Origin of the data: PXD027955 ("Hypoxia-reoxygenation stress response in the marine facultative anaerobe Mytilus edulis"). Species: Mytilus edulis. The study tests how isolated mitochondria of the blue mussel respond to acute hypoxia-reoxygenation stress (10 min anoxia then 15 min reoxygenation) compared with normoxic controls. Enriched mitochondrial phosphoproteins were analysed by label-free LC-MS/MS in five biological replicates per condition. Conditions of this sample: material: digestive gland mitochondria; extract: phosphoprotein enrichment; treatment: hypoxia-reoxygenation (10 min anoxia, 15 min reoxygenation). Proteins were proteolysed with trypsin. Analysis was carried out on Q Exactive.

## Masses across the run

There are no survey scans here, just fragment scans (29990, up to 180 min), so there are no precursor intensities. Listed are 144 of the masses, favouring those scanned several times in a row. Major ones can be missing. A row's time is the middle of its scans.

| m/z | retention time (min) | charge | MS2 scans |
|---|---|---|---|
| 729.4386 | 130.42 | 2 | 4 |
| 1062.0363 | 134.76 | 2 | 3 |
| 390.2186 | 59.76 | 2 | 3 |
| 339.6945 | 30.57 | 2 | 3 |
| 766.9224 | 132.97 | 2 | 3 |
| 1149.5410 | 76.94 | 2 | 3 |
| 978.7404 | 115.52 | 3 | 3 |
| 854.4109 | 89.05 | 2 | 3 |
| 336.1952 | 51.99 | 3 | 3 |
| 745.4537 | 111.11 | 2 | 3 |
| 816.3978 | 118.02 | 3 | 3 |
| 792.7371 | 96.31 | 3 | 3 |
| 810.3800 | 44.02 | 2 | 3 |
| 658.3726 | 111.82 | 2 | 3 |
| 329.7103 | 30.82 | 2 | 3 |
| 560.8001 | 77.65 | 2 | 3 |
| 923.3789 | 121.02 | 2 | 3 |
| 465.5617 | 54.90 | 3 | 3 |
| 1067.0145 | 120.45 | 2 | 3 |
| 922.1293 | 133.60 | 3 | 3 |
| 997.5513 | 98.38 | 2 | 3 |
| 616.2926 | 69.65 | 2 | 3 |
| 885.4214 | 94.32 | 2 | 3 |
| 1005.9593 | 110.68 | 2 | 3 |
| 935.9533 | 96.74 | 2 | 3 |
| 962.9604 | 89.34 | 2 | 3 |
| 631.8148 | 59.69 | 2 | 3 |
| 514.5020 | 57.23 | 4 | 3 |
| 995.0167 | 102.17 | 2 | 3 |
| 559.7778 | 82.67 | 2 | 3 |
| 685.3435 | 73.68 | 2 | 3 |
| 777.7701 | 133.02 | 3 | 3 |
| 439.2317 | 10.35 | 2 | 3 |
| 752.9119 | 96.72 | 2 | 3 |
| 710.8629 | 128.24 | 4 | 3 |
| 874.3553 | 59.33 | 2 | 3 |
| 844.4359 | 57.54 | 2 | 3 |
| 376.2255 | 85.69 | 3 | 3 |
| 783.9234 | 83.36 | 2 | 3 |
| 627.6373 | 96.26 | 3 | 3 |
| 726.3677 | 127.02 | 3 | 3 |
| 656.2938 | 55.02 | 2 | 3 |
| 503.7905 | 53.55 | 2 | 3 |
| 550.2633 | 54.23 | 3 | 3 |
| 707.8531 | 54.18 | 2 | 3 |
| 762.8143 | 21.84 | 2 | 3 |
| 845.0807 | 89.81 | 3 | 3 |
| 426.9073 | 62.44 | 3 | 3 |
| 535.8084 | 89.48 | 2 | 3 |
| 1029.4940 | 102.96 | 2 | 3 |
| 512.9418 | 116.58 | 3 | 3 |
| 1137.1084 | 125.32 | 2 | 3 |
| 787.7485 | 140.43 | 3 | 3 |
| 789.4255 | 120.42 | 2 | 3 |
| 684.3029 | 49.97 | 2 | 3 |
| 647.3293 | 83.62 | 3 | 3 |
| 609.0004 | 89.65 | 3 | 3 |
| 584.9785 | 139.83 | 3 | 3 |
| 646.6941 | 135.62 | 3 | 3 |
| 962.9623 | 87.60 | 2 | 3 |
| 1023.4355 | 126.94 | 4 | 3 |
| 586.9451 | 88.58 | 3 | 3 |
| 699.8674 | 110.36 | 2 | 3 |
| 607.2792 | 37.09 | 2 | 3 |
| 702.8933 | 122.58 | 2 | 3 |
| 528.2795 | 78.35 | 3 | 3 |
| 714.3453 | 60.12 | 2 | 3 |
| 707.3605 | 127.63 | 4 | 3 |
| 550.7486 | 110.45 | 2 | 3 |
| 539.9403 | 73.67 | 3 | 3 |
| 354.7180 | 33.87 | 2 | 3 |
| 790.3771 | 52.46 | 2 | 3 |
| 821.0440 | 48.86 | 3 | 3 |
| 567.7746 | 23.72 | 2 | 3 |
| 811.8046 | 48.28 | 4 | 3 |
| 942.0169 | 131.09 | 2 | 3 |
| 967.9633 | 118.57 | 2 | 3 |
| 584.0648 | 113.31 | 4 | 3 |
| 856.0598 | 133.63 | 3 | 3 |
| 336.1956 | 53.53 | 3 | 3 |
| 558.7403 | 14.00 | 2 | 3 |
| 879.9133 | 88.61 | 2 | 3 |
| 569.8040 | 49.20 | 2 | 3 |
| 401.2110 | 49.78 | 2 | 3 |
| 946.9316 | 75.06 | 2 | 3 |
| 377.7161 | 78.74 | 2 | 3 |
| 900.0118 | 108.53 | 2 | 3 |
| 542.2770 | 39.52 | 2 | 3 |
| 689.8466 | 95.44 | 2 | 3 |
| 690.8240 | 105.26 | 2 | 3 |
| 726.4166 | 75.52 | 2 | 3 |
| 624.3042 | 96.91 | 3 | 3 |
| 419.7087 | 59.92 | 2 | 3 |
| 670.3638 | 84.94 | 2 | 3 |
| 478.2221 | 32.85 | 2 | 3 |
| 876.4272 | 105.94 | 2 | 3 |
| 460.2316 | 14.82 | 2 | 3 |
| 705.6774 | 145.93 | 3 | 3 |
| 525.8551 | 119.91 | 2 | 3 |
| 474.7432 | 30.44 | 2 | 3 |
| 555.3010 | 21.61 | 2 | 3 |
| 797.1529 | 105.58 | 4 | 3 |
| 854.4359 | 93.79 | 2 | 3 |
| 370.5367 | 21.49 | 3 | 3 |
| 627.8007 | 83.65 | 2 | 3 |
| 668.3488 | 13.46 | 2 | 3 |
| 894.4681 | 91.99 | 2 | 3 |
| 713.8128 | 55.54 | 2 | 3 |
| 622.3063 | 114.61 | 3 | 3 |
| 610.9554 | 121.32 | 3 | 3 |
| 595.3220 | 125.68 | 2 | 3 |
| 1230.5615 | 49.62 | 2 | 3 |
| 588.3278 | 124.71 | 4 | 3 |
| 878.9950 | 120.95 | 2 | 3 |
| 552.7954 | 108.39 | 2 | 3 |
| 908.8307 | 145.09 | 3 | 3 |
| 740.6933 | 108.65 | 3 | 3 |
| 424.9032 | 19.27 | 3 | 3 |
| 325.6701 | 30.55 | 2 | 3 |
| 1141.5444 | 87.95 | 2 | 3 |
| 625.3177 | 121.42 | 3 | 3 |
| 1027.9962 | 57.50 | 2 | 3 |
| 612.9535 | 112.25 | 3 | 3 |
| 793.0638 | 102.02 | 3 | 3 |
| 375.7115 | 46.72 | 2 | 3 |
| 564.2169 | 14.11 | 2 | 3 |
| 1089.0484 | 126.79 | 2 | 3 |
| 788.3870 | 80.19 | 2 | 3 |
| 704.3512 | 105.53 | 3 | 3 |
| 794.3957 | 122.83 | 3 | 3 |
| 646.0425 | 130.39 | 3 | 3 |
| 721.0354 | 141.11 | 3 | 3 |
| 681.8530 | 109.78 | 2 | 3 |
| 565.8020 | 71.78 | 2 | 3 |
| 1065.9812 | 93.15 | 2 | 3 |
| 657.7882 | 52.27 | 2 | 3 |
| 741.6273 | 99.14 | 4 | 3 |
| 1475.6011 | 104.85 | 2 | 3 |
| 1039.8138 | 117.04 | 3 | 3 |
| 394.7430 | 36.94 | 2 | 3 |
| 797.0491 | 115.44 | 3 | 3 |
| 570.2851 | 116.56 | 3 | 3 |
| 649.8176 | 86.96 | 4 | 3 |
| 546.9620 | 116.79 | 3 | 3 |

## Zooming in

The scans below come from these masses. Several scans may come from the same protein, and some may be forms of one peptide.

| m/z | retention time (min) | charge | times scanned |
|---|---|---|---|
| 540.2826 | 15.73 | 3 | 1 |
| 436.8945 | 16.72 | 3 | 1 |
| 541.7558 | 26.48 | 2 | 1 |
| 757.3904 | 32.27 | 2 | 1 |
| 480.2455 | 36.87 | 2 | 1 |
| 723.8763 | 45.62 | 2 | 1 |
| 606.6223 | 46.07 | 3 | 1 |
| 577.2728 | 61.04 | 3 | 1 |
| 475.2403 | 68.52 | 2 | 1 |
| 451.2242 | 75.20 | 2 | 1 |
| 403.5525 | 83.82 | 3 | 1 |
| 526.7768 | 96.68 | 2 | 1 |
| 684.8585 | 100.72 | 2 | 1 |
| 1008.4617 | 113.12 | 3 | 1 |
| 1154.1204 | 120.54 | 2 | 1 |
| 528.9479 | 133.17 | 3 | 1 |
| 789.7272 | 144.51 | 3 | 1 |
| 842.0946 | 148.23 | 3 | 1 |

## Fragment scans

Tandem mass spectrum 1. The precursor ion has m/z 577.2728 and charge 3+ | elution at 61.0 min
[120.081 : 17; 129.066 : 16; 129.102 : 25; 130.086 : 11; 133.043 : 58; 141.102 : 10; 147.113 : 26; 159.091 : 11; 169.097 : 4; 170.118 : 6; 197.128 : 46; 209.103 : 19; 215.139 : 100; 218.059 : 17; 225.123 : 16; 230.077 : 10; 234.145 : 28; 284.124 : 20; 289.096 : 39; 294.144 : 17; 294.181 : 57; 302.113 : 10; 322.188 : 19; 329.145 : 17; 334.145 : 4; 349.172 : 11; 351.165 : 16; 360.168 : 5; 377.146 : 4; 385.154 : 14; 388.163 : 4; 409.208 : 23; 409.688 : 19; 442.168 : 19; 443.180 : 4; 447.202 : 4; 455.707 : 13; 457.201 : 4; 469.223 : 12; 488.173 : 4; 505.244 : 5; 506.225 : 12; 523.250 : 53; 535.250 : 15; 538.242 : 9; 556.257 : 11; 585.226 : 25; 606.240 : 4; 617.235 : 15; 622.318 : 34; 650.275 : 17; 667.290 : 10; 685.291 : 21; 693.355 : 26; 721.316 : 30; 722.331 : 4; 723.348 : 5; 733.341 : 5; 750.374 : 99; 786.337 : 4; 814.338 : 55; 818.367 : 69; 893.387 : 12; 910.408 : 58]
Interpreted peaks: no ion series assigned
Best candidate: no confident match
Some peaks fit a peptide that may have been co-isolated: EIC(+57.02)GAVNDFK, 2+, precursor 576.77. Ions: 147.11 y1, 294.18 y2, 409.21 y3, 523.25 y4, 622.32 y5, 693.36 y6, 750.37 y7, 910.41 y8

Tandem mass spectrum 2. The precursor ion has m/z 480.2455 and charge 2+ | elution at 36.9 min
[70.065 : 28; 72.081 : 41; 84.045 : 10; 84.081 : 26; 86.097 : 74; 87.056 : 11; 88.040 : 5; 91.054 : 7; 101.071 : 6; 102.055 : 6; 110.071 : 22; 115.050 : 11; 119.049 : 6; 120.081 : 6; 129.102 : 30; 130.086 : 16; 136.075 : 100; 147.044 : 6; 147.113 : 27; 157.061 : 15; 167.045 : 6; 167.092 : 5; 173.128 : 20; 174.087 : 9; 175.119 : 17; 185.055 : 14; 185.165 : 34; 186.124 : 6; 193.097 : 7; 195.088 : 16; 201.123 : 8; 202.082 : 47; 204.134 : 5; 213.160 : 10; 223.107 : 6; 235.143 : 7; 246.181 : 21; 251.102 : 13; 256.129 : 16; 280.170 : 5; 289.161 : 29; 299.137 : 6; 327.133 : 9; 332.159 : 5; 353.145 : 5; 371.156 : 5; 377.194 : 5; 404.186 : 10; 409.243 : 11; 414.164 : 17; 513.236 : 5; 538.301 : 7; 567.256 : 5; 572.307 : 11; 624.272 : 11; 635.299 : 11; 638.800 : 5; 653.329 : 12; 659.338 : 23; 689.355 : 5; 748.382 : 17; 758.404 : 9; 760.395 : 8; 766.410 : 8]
Interpreted peaks: 147.11 y1, 246.18 y2, 409.24 y3, 572.31 y4, 659.34 y5, 758.40 y6, 202.08 b2, 129.10 y1-H2O, 130.09 y1-NH3, 185.06 b2-NH3, 371.16 b4-NH3, 174.09 a2, 414.16 internal SYY, 513.24 internal VSYY, 72.08 immonium V, 84.08 immonium K-NH3, 87.06 immonium N, 136.08 immonium Y
Best candidate: SNVSYYVK (99%)
From: TRPM2 (MEDL_43346, A0A8S3TJJ3)

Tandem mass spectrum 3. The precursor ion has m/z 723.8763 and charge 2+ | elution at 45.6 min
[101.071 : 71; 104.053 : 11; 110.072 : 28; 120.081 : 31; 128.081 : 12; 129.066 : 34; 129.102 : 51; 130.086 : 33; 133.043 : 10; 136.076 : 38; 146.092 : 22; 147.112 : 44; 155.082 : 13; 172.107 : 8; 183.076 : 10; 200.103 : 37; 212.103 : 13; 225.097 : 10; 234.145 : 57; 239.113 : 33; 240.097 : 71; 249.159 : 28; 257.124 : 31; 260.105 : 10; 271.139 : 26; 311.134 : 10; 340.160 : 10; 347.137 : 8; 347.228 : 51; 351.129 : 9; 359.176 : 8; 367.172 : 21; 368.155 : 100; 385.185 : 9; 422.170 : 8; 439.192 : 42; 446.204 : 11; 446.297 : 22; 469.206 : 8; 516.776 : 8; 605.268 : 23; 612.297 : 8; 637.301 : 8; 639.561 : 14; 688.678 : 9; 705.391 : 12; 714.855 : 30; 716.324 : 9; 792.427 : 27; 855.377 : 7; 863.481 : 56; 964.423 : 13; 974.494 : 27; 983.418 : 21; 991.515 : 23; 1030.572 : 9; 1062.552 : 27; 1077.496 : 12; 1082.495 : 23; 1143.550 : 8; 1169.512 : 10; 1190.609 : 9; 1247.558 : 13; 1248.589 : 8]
Interpreted peaks: 147.11 y1, 234.15 y2, 347.23 y3, 446.30 y4, 705.39 y6, 792.43 y7, 863.48 y8, 991.52 y9, 1062.55 y10, 1190.61 y11, 257.12 b2, 385.19 b3, 129.10 y1-H2O, 130.09 y1-NH3, 974.49 y9-NH3, 239.11 b2-H2O, 240.10 b2-NH3, 367.17 b3-H2O, 368.16 b3-NH3, 439.19 b4-NH3, 637.30 b6-H2O, 855.38 b8-H2O, 983.42 b9-H2O, 1082.50 b10-H2O, 101.07 a1, 714.86 precursor-H2O++, 172.11 internal QA-CO, 200.10 internal QA, 260.11 internal MQ, 271.14 internal AQA, 347.14 internal SMQ, 359.18 internal MQV, 446.20 internal SMQV, 104.05 immonium M
Best candidate: QQQAQASMQVLSK (90%)
From: Eukaryotic translation initiation factor 3 subunit D (MEDL_13177, A0A8S3QU21)

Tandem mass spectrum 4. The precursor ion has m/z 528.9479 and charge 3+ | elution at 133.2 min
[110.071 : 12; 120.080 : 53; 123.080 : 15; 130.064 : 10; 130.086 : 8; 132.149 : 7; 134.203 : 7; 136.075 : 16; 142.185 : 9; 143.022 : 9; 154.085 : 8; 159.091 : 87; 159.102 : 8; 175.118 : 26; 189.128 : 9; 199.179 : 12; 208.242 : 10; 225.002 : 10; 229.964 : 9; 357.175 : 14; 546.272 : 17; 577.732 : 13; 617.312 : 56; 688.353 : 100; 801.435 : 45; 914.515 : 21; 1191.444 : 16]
Interpreted peaks: 175.12 y1, 546.27 y4, 617.31 y5, 688.35 y6, 801.44 y7, 914.52 y8, 357.18 internal NEL, 110.07 immonium H, 120.08 immonium F, 159.09 immonium W
Best candidate: AGWNELLIAAFSHR (90%)
From: RXRA (MEDL_34485, A0A8S3SRW2)

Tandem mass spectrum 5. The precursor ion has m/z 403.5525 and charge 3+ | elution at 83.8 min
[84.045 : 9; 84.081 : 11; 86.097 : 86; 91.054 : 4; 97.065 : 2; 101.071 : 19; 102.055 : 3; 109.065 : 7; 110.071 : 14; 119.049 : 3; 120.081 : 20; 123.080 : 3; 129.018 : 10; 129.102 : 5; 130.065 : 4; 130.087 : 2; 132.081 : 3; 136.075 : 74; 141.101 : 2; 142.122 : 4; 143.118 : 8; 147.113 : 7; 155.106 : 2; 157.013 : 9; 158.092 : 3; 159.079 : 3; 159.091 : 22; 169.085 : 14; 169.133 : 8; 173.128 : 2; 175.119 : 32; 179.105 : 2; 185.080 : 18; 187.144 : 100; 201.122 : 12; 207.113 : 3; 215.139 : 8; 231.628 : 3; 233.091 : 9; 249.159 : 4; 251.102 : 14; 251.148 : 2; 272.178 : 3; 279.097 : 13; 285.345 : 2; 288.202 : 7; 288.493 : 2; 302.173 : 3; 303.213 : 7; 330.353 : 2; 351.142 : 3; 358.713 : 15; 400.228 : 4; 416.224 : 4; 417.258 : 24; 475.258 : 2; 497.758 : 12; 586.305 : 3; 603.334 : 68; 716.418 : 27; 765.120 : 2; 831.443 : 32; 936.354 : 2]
Interpreted peaks: 175.12 y1, 303.21 y2, 417.26 y3, 603.33 y4, 302.17 y4++, 716.42 y5, 358.71 y5++, 831.44 y6, 416.22 y6++, 497.76 y7++, 215.14 b2, 158.09 y1-NH3, 400.23 y3-NH3, 586.31 y4-NH3, 187.14 a2, 251.10 internal YD-CO, 279.10 internal YD, 84.08 immonium K-NH3, 86.10 immonium L/I, 136.08 immonium Y, 159.09 immonium W
Best candidate: TLYDIWNKR (99%)
From: Glutamate carboxypeptidase 2 (MEDL_12148, A0A8S3QRK2)

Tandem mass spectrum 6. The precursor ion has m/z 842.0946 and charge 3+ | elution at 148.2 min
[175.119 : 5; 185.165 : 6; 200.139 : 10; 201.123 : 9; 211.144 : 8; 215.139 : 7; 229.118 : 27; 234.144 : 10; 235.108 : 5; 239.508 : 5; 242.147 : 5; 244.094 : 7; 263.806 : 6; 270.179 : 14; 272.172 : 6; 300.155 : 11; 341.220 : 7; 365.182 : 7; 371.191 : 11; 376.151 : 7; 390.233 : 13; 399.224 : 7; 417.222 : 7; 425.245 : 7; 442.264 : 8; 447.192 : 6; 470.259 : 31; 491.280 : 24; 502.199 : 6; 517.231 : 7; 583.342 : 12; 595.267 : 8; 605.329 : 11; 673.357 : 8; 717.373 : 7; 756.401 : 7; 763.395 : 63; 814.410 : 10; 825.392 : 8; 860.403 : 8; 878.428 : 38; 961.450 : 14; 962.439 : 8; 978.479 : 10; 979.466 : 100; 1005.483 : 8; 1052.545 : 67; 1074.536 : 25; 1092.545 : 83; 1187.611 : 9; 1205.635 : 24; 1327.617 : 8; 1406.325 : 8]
Interpreted peaks: 234.14 y2, 390.23 y4, 491.28 y5, 605.33 y6, 763.40 y8, 878.43 y9, 979.47 y10, 1092.55 y11, 1205.64 y12, 270.18 b3, 399.22 b4, 470.26 b5, 583.34 b6, 860.40 y9-H2O, 961.45 y10-H2O, 962.44 y10-NH3, 1074.54 y11-H2O, 1187.61 y12-H2O, 442.26 a5, 201.12 internal VE-CO, 215.14 internal LT, 229.12 internal VE, 300.16 internal VEA
Best candidate: GIVEAINTTSM(+15.99)WLLTDGTNTGVSK (99%)
From: TRPM2 (MEDL_43346, A0A8S3TJJ3)

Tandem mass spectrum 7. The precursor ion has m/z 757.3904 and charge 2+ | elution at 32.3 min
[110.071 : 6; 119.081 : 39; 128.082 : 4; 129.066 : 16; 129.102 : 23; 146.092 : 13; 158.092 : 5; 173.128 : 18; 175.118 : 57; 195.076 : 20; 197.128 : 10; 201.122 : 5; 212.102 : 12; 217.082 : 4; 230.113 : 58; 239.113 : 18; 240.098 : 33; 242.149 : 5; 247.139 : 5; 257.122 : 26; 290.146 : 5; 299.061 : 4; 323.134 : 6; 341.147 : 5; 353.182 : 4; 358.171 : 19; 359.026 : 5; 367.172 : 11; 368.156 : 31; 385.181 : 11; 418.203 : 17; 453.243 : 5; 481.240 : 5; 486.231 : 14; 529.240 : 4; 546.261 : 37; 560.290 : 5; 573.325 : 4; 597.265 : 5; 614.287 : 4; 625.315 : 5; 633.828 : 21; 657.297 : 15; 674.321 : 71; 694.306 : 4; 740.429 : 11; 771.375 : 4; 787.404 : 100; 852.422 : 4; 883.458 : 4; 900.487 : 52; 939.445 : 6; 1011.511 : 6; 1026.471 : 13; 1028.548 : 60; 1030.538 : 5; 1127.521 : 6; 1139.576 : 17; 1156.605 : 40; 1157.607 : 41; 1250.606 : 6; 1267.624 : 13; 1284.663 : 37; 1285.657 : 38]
Interpreted peaks: 175.12 y1, 290.15 y2, 418.20 y3, 546.26 y4, 674.32 y5, 787.40 y6, 900.49 y7, 1028.55 y8, 1156.61 y9, 1284.66 y10, 230.11 b2, 358.17 b3, 486.23 b4, 614.29 b5, 158.09 y1-NH3, 529.24 y4-NH3, 657.30 y5-NH3, 883.46 y7-NH3, 1011.51 y8-NH3, 1139.58 y9-NH3, 633.83 y10-H2O++, 212.10 b2-H2O, 341.15 b3-NH3, 597.27 b5-NH3, 242.15 internal QI, 257.12 internal QQ, 385.18 internal QQQ, 1157.61 y9 13C, 1285.66 y10 13C
Best candidate: TQQQQIIQQQDR (99%)
From: STX8 (MEDL_67456, A0A8S3VPX4)

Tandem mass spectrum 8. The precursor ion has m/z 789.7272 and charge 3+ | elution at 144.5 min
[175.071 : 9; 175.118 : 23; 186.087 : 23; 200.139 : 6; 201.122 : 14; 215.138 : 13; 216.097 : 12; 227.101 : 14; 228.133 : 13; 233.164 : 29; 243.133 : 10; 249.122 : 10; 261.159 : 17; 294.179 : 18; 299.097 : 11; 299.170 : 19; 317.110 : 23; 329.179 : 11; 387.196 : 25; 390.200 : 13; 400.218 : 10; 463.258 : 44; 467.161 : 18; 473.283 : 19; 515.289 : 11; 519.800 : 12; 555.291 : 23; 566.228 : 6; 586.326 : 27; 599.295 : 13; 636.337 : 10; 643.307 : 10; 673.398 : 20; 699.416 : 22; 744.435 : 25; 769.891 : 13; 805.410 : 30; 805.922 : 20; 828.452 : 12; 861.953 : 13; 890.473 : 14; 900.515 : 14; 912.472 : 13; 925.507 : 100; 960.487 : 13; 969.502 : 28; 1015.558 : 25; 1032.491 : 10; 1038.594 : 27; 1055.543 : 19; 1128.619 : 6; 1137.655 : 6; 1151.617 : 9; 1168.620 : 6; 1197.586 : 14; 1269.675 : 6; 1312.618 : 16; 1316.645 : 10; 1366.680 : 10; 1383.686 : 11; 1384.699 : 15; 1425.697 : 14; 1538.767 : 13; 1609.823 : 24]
Interpreted peaks: 294.18 y2, 555.29 y4, 1197.59 y9, 599.30 y9++, 1312.62 y10, 1425.70 y11, 1538.77 y12, 769.89 y12++, 1609.82 y13, 805.41 y13++, 861.95 y14++, 912.47 y15++, 969.50 y16++, 317.11 b3, 960.49 y16-H2O++, 299.10 b3-H2O, 175.07 a2, 329.18 internal INT, 400.22 internal NTIA
Best candidate: DSNINTIALLDERLEDFNFK (90%)
From: TRPM2 (MEDL_43346, A0A8S3TJJ3)

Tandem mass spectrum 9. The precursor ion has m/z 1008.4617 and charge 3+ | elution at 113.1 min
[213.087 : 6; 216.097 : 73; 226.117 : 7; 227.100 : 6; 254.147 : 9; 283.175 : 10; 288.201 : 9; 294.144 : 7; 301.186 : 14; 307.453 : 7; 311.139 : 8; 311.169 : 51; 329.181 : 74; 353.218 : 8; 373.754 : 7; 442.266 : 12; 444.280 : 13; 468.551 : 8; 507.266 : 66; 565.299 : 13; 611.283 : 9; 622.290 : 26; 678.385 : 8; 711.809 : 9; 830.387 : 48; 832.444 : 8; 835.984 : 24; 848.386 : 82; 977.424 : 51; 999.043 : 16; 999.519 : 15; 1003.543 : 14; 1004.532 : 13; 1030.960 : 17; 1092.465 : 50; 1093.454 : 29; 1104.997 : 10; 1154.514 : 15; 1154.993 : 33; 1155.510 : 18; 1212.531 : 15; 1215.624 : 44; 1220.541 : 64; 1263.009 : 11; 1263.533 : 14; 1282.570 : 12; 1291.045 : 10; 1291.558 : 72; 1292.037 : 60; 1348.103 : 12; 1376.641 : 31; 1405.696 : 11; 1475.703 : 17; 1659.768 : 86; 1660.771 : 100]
Interpreted peaks: 507.27 y4, 622.29 y5, 848.39 y7, 977.42 y8, 1092.47 y9, 1220.54 y10, 1376.64 y12, 1659.77 y14, 830.39 y14++, 1030.96 y18++, 1154.99 y20++, 1212.53 y21++, 1291.56 y23++, 1348.10 y24++, 216.10 b2, 329.18 b3, 442.27 b4, 1282.57 y23-H2O++, 311.17 b3-H2O, 301.19 a3, 213.09 internal DP, 227.10 internal EP, 1660.77 y14 13C
Best candidate: NTLIGTDTFGN(+0.98)NDPWGVKDEPEDFQGR (50%); alternatively NTLIGTDTFGNN(+0.98)DPWGVKDEPEDFQGR (45%)
From: STX8 (MEDL_67456, A0A8S3VPX4)

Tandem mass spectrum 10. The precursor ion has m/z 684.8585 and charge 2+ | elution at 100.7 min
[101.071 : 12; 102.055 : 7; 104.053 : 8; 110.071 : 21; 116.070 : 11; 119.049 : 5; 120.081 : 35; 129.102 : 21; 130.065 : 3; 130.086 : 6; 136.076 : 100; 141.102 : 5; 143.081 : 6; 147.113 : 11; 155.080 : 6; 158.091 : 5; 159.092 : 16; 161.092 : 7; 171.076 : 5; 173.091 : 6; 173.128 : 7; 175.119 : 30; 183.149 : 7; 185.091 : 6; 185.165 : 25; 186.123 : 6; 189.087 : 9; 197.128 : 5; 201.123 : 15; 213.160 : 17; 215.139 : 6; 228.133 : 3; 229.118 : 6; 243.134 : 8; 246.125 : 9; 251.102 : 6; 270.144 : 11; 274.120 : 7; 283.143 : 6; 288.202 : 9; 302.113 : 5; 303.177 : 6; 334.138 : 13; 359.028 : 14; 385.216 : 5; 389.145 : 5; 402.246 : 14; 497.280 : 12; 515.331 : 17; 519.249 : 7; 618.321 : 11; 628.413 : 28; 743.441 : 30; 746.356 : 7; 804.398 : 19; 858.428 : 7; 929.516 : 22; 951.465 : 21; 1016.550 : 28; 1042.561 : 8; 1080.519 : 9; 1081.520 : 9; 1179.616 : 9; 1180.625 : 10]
Interpreted peaks: 175.12 y1, 303.18 y2, 402.25 y3, 515.33 y4, 628.41 y5, 743.44 y6, 929.52 y7, 1016.55 y8, 1179.62 y9, 189.09 b2, 158.09 y1-NH3, 385.22 y3-NH3, 171.08 b2-H2O, 334.14 b3-H2O, 161.09 a2, 185.17 internal IV-CO, 201.12 internal DI-CO, 213.16 internal IV, 228.13 internal VQ, 229.12 internal DI, 246.13 internal SW-CO, 251.10 internal YS, 274.12 internal SW, 302.11 internal WD, 389.15 internal SWD, 101.07 immonium Q, 136.08 immonium Y, 159.09 immonium W, 1180.63 y9 13C
Best candidate: STYSWDIIVQR selected as M+1 (90%)
From: Eukaryotic translation initiation factor 3 subunit D (MEDL_13177, A0A8S3QU21)

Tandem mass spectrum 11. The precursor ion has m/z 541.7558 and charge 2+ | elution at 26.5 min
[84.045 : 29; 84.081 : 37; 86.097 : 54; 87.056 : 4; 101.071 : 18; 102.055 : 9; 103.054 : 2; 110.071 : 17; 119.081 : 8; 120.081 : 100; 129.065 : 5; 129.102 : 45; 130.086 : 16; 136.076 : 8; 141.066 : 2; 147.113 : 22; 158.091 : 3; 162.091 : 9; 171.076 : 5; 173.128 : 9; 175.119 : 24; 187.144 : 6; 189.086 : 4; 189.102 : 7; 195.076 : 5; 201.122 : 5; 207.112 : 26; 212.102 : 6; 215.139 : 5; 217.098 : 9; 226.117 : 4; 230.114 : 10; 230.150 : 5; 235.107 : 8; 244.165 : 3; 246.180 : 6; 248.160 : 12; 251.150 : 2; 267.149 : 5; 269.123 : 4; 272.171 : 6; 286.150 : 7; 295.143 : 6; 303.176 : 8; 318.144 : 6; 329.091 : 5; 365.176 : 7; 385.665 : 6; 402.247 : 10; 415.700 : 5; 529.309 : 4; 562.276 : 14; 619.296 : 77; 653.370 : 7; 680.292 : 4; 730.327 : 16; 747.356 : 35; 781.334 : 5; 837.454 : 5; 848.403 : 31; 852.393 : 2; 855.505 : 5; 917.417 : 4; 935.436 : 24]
Interpreted peaks: 175.12 y1, 303.18 y2, 402.25 y3, 562.28 y4, 619.30 y5, 747.36 y6, 848.40 y7, 935.44 y8, 235.11 b2, 158.09 y1-NH3, 286.15 y2-NH3, 730.33 y6-NH3, 415.70 y7-H2O++, 917.42 y8-H2O, 217.10 b2-H2O, 318.14 b3-H2O, 207.11 a2, 171.08 internal ST-H2O, 189.09 internal ST, 212.10 internal TQ-H2O, 230.11 internal TQ, 84.05 immonium Q-NH3, 101.07 immonium Q, 120.08 immonium F
Best candidate: FSTQGC(+57.02)VQR (99%)
From: TRPM2 (MEDL_43346, A0A8S3TJJ3)

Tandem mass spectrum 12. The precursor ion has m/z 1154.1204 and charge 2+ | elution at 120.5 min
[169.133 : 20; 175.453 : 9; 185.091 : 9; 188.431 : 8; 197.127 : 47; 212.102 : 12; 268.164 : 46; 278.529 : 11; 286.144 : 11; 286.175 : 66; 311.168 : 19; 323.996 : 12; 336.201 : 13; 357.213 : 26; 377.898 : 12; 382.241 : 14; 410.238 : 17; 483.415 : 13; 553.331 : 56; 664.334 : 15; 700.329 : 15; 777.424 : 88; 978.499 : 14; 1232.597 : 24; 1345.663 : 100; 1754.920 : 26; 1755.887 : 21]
Interpreted peaks: 286.18 y3, 357.21 y4, 553.33 y6, 336.20 b3, 664.33 b6, 777.42 b7, 1232.60 b11, 1345.66 b12, 1754.92 b16, 268.16 y3-H2O, 169.13 internal VP-CO, 197.13 internal VP, 212.10 internal PN, 311.17 internal PNV, 410.24 internal PNVV
Best candidate: HVVDNVIPDNEIPNVVPVAPVA (90%)
From: Uncharacterized protein (MEDL_54082, A0A8S3UKY3)

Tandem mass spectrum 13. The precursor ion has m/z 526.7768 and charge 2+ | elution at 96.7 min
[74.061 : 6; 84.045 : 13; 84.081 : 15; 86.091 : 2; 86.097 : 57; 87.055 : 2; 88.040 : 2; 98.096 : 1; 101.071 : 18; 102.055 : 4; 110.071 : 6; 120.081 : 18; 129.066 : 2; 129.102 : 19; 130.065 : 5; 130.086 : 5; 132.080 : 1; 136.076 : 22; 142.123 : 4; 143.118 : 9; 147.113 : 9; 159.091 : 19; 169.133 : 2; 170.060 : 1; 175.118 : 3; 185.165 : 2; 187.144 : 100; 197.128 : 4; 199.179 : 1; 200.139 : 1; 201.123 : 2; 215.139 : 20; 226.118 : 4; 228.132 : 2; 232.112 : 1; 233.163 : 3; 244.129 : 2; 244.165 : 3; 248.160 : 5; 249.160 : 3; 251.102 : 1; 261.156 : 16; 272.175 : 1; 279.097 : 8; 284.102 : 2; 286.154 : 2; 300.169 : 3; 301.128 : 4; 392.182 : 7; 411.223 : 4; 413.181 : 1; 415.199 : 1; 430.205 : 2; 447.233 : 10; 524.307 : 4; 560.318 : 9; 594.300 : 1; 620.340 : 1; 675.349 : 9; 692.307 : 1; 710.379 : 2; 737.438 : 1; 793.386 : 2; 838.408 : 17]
Compared with scan 5, this peptide measures about 156.10 Da lighter. The peaks in common include that scan's b2. Moved by the same mass: that scan's y2 to 147.11 (y1 here), y3 to 261.16 (y2 here), y4 to 447.23 (y3 here), y5 to 560.32 (y4 here), y6 to 675.35 (y5 here).
Interpreted peaks: 147.11 y1, 261.16 y2, 447.23 y3, 560.32 y4, 675.35 y5, 838.41 y6, 215.14 b2, 129.10 y1-H2O, 130.09 y1-NH3, 244.13 y2-NH3, 430.21 y3-NH3, 197.13 b2-H2O, 74.06 a1, 187.14 a2, 251.10 internal YD-CO, 272.18 internal IW-CO, 279.10 internal YD, 300.17 internal IW, 301.13 internal WN, 392.18 internal LYD, 415.20 internal DIW, 84.08 immonium K-NH3, 86.10 immonium L/I, 87.06 immonium N, 88.04 immonium D, 136.08 immonium Y, 159.09 immonium W
Best candidate: TLYDIWNK (99%)
From: Glutamate carboxypeptidase 2 (MEDL_12148, A0A8S3QRK2)

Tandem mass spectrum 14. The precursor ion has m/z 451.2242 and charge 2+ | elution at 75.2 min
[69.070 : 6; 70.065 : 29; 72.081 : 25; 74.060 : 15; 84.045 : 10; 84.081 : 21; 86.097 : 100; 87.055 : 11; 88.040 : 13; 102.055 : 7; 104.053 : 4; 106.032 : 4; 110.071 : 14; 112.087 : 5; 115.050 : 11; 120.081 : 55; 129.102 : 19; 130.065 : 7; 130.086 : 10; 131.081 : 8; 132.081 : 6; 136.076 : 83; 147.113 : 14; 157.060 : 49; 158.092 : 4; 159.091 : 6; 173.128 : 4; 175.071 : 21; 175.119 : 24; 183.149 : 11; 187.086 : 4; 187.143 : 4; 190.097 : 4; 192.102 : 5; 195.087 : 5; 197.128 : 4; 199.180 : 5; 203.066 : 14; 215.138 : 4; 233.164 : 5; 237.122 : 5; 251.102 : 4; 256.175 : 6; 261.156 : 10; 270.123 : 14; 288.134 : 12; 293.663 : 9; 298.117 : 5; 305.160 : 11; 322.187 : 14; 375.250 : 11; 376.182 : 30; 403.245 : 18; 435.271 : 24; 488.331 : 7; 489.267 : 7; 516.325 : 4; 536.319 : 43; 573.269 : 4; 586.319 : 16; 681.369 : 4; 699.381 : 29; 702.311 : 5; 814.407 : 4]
Interpreted peaks: 175.12 y1, 322.19 y2, 435.27 y3, 536.32 y4, 699.38 y5, 814.41 y6, 203.07 b2, 158.09 y1-NH3, 305.16 y2-NH3, 681.37 y5-H2O, 175.07 a2, 187.14 internal TL-CO, 197.13 internal TL-H2O, 215.14 internal TL, 74.06 immonium T, 86.10 immonium L/I, 88.04 immonium D, 112.09 immonium R-NH3, 120.08 immonium F, 136.08 immonium Y
Best candidate: SDYTLFR (99%)
From: Cytochrome P450 (MEDL_31471, A0A8S3SBN5)

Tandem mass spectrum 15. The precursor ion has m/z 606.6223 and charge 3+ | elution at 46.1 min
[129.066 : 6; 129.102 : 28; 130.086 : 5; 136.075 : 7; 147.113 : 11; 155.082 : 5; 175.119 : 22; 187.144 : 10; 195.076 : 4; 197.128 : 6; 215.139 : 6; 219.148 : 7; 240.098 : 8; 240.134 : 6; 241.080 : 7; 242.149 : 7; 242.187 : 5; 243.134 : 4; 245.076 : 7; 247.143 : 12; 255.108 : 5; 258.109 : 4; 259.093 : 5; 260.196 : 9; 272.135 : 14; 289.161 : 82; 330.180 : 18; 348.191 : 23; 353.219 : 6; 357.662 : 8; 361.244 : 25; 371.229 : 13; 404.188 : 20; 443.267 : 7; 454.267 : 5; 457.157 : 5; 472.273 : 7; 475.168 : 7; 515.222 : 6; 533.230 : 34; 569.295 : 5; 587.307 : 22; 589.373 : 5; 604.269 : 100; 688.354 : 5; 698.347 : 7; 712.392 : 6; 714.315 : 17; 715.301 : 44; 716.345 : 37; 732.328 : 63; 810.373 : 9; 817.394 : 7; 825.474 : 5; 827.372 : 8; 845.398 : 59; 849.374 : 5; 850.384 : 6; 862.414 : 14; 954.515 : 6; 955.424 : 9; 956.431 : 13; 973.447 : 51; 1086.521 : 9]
Interpreted peaks: 175.12 y1, 289.16 y2, 404.19 y3, 533.23 y4, 604.27 y5, 732.33 y6, 242.19 b2, 371.23 b3, 472.27 b4, 587.31 b5, 716.35 b6, 845.40 b7, 973.45 b8, 1086.52 b9, 272.14 y2-NH3, 515.22 y4-H2O, 714.32 y6-H2O, 715.30 y6-NH3, 357.66 y6-H2O++, 353.22 b3-H2O, 454.27 b4-H2O, 569.30 b5-H2O, 827.37 b7-H2O, 956.43 b8-NH3, 688.35 a6, 817.39 a7, 215.14 internal LE-CO, 240.10 internal EQ-H2O, 241.08 internal EE-H2O, 242.15 internal QL, 243.13 internal LE, 245.08 internal DE, 258.11 internal EQ, 259.09 internal EE, 475.17 internal ETDE
Best candidate: KLETDEEQLQAEDNR (99%)
From: TRPM2 (MEDL_43346, A0A8S3TJJ3)

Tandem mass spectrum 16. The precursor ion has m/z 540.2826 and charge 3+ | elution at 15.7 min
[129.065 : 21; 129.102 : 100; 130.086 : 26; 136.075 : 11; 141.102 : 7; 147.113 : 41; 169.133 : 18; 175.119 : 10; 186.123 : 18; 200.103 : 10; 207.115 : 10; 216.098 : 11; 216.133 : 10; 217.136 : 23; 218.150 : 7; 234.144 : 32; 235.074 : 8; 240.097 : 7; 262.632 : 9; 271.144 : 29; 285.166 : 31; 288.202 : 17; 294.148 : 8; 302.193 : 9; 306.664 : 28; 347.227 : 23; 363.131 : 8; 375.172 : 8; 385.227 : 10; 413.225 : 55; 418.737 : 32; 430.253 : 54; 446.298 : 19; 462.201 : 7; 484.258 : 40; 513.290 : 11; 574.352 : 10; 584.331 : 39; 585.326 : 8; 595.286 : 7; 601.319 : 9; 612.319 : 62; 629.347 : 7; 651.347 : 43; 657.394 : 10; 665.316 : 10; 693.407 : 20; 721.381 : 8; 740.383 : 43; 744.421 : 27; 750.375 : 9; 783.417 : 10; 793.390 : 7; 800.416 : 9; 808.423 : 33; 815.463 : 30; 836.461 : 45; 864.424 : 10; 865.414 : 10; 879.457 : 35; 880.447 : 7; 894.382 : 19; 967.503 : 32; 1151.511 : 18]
Relative to scan 3, this peptide measures about 172.09 Da heavier. Recurring here: scan 3's y1, y2, y3 and y4.
Interpreted peaks: 147.11 y1, 234.14 y2, 347.23 y3, 446.30 y4, 574.35 y5, 721.38 y6, 808.42 y7, 879.46 y8, 285.17 b2, 413.23 b3, 207.12 b3++, 271.14 b4++, 612.32 b5, 306.66 b5++, 740.38 b6, 129.10 y1-H2O, 130.09 y1-NH3, 216.13 y2-H2O, 657.39 y6-CH4SO, 744.42 y7-CH4SO, 815.46 y8-CH4SO, 262.63 b4-NH3++, 595.29 b5-NH3, 880.45 b8-H2O, 385.23 a3, 363.13 internal SM(+15.99)Q, 462.20 internal SM(+15.99)QV
Best candidate: RQQQAQASM(+15.99)QVLSK (99%)
From: Eukaryotic translation initiation factor 3 subunit D (MEDL_13177, A0A8S3QU21)

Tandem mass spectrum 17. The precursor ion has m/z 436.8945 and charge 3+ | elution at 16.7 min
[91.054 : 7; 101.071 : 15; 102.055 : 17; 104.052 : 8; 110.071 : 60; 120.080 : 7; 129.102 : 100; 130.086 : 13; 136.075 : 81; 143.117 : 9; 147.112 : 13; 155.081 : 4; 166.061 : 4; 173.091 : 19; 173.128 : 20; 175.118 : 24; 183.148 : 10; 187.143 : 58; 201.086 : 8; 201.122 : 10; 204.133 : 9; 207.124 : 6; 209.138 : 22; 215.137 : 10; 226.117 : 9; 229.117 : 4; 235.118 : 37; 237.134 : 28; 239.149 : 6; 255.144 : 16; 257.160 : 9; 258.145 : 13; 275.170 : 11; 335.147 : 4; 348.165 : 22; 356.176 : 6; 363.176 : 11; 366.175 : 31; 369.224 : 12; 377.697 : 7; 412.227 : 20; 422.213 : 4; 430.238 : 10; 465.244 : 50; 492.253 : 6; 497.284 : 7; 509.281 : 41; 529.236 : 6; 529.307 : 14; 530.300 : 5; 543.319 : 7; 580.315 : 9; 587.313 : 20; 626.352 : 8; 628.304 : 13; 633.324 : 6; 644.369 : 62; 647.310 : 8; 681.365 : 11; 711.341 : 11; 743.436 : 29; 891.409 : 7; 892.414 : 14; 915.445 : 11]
Interpreted peaks: 147.11 y1, 275.17 y2, 412.23 y3, 509.28 y4, 255.14 y4++, 580.32 y5, 681.37 y6, 237.13 b2, 366.18 b3, 465.24 b4, 628.30 b5, 129.10 y1-H2O, 130.09 y1-NH3, 257.16 y2-H2O, 258.15 y2-NH3, 492.25 y4-NH3, 348.17 b3-H2O, 711.34 b6-H2O, 356.18 b6-H2O++, 209.14 a2, 155.08 internal TA-H2O, 173.09 internal TA, 201.12 internal VE-CO, 207.12 internal PH-CO, 229.12 internal VE, 235.12 internal PH, 363.18 internal PHQ, 101.07 immonium Q, 102.06 immonium E, 110.07 immonium H, 136.08 immonium Y
Best candidate: HVEVYTAPHQK (99%)
From: Vesicle-fusing ATPase (MEDL_66060, A0A8S3VEG0)
Likely also present: KVTITGPR, 2+, precursor 436.27. Ions: 175.12 y1, 430.24 y4, 543.32 y5, 644.37 y6, 743.44 y7

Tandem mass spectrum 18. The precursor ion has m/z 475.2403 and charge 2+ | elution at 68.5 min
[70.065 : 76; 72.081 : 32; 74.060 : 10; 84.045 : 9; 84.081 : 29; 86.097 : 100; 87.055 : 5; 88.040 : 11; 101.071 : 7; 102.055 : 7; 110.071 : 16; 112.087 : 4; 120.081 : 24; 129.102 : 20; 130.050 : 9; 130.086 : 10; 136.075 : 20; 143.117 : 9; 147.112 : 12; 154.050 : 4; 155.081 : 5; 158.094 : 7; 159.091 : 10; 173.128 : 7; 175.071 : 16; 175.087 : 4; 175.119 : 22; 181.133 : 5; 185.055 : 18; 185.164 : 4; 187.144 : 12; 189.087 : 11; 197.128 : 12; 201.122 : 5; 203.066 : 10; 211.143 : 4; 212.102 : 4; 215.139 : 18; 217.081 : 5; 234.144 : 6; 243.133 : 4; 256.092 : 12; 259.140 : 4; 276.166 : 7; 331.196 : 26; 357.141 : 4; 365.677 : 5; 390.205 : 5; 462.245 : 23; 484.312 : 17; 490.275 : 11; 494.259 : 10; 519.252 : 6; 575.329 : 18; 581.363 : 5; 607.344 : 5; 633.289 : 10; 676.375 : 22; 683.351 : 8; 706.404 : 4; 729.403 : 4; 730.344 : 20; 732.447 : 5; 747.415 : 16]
Interpreted peaks: 175.12 y1, 276.17 y2, 462.25 y3, 575.33 y4, 676.38 y5, 747.42 y6, 203.07 b2, 158.09 y1-NH3, 259.14 y2-NH3, 729.40 y6-H2O, 185.06 b2-H2O, 256.09 b3-H2O, 357.14 b4-H2O, 88.04 a1, 175.07 a2, 74.06 immonium T, 86.10 immonium L/I, 112.09 immonium R-NH3, 159.09 immonium W
Best candidate: DSATLWTR (99%)
From: TRPM2 (MEDL_43346, A0A8S3TJJ3)

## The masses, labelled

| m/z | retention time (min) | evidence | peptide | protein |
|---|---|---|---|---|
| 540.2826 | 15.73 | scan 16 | RQQQAQASM(+15.99)QVLSK | Eukaryotic translation initiation factor 3 subunit D (A0A8S3QU21) |
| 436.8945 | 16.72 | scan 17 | HVEVYTAPHQK | Vesicle-fusing ATPase (A0A8S3VEG0) |
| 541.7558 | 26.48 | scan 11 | FSTQGC(+57.02)VQR | TRPM2 (A0A8S3TJJ3) |
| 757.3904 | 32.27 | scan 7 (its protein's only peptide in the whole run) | TQQQQIIQQQDR | STX8 (A0A8S3VPX4) (rests on one peptide) |
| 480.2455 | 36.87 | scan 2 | SNVSYYVK | TRPM2 (A0A8S3TJJ3) |
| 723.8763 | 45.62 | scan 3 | QQQAQASMQVLSK | Eukaryotic translation initiation factor 3 subunit D (A0A8S3QU21) |
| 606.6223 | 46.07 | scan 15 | KLETDEEQLQAEDNR | TRPM2 (A0A8S3TJJ3) |
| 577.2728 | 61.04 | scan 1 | not assigned | - |
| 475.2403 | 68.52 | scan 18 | DSATLWTR | TRPM2 (A0A8S3TJJ3) |
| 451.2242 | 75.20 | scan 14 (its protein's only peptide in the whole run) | SDYTLFR | Cytochrome P450 (A0A8S3SBN5) (rests on one peptide) |
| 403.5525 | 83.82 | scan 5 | TLYDIWNKR | Glutamate carboxypeptidase 2 (A0A8S3QRK2) |
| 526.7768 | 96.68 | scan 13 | TLYDIWNK | Glutamate carboxypeptidase 2 (A0A8S3QRK2) |
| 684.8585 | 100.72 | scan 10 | STYSWDIIVQR selected as M+1 | Eukaryotic translation initiation factor 3 subunit D (A0A8S3QU21) |
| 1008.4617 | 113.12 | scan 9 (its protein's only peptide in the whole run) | NTLIGTDTFGN(+0.98)NDPWGVKDEPEDFQGR (site uncertain) | STX8 (A0A8S3VPX4) (rests on one peptide) |
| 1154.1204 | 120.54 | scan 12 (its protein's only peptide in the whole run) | HVVDNVIPDNEIPNVVPVAPVA | Uncharacterized protein (A0A8S3UKY3) (rests on one peptide) |
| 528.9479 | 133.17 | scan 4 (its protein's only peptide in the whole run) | AGWNELLIAAFSHR | RXRA (A0A8S3SRW2) (rests on one peptide) |
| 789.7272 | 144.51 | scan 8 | DSNINTIALLDERLEDFNFK | TRPM2 (A0A8S3TJJ3) |
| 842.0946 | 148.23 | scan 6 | GIVEAINTTSM(+15.99)WLLTDGTNTGVSK | TRPM2 (A0A8S3TJJ3) |

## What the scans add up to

- Scans 2, 6, 8, 11, 15 and 18: 6 peptides of TRPM2 (MEDL_43346, A0A8S3TJJ3). These scans cover residues 48-56, 58-65, 116-139, 644-663, 1019-1026 and 1178-1192 of its 1274 residues.
- Scans 3, 10 and 16: 3 peptides of Eukaryotic translation initiation factor 3 subunit D (MEDL_13177, A0A8S3QU21). These scans cover residues 113-126 and 264-274 of its 564 residues.
- Scans 5 and 13: 2 peptides of Glutamate carboxypeptidase 2 (MEDL_12148, A0A8S3QRK2). These scans cover residues 541-549 of its 795 residues.
- Scans 7 and 9: 2 peptides of STX8 (MEDL_67456, A0A8S3VPX4). These scans cover residues 106-132 and 139-150 of its 337 residues.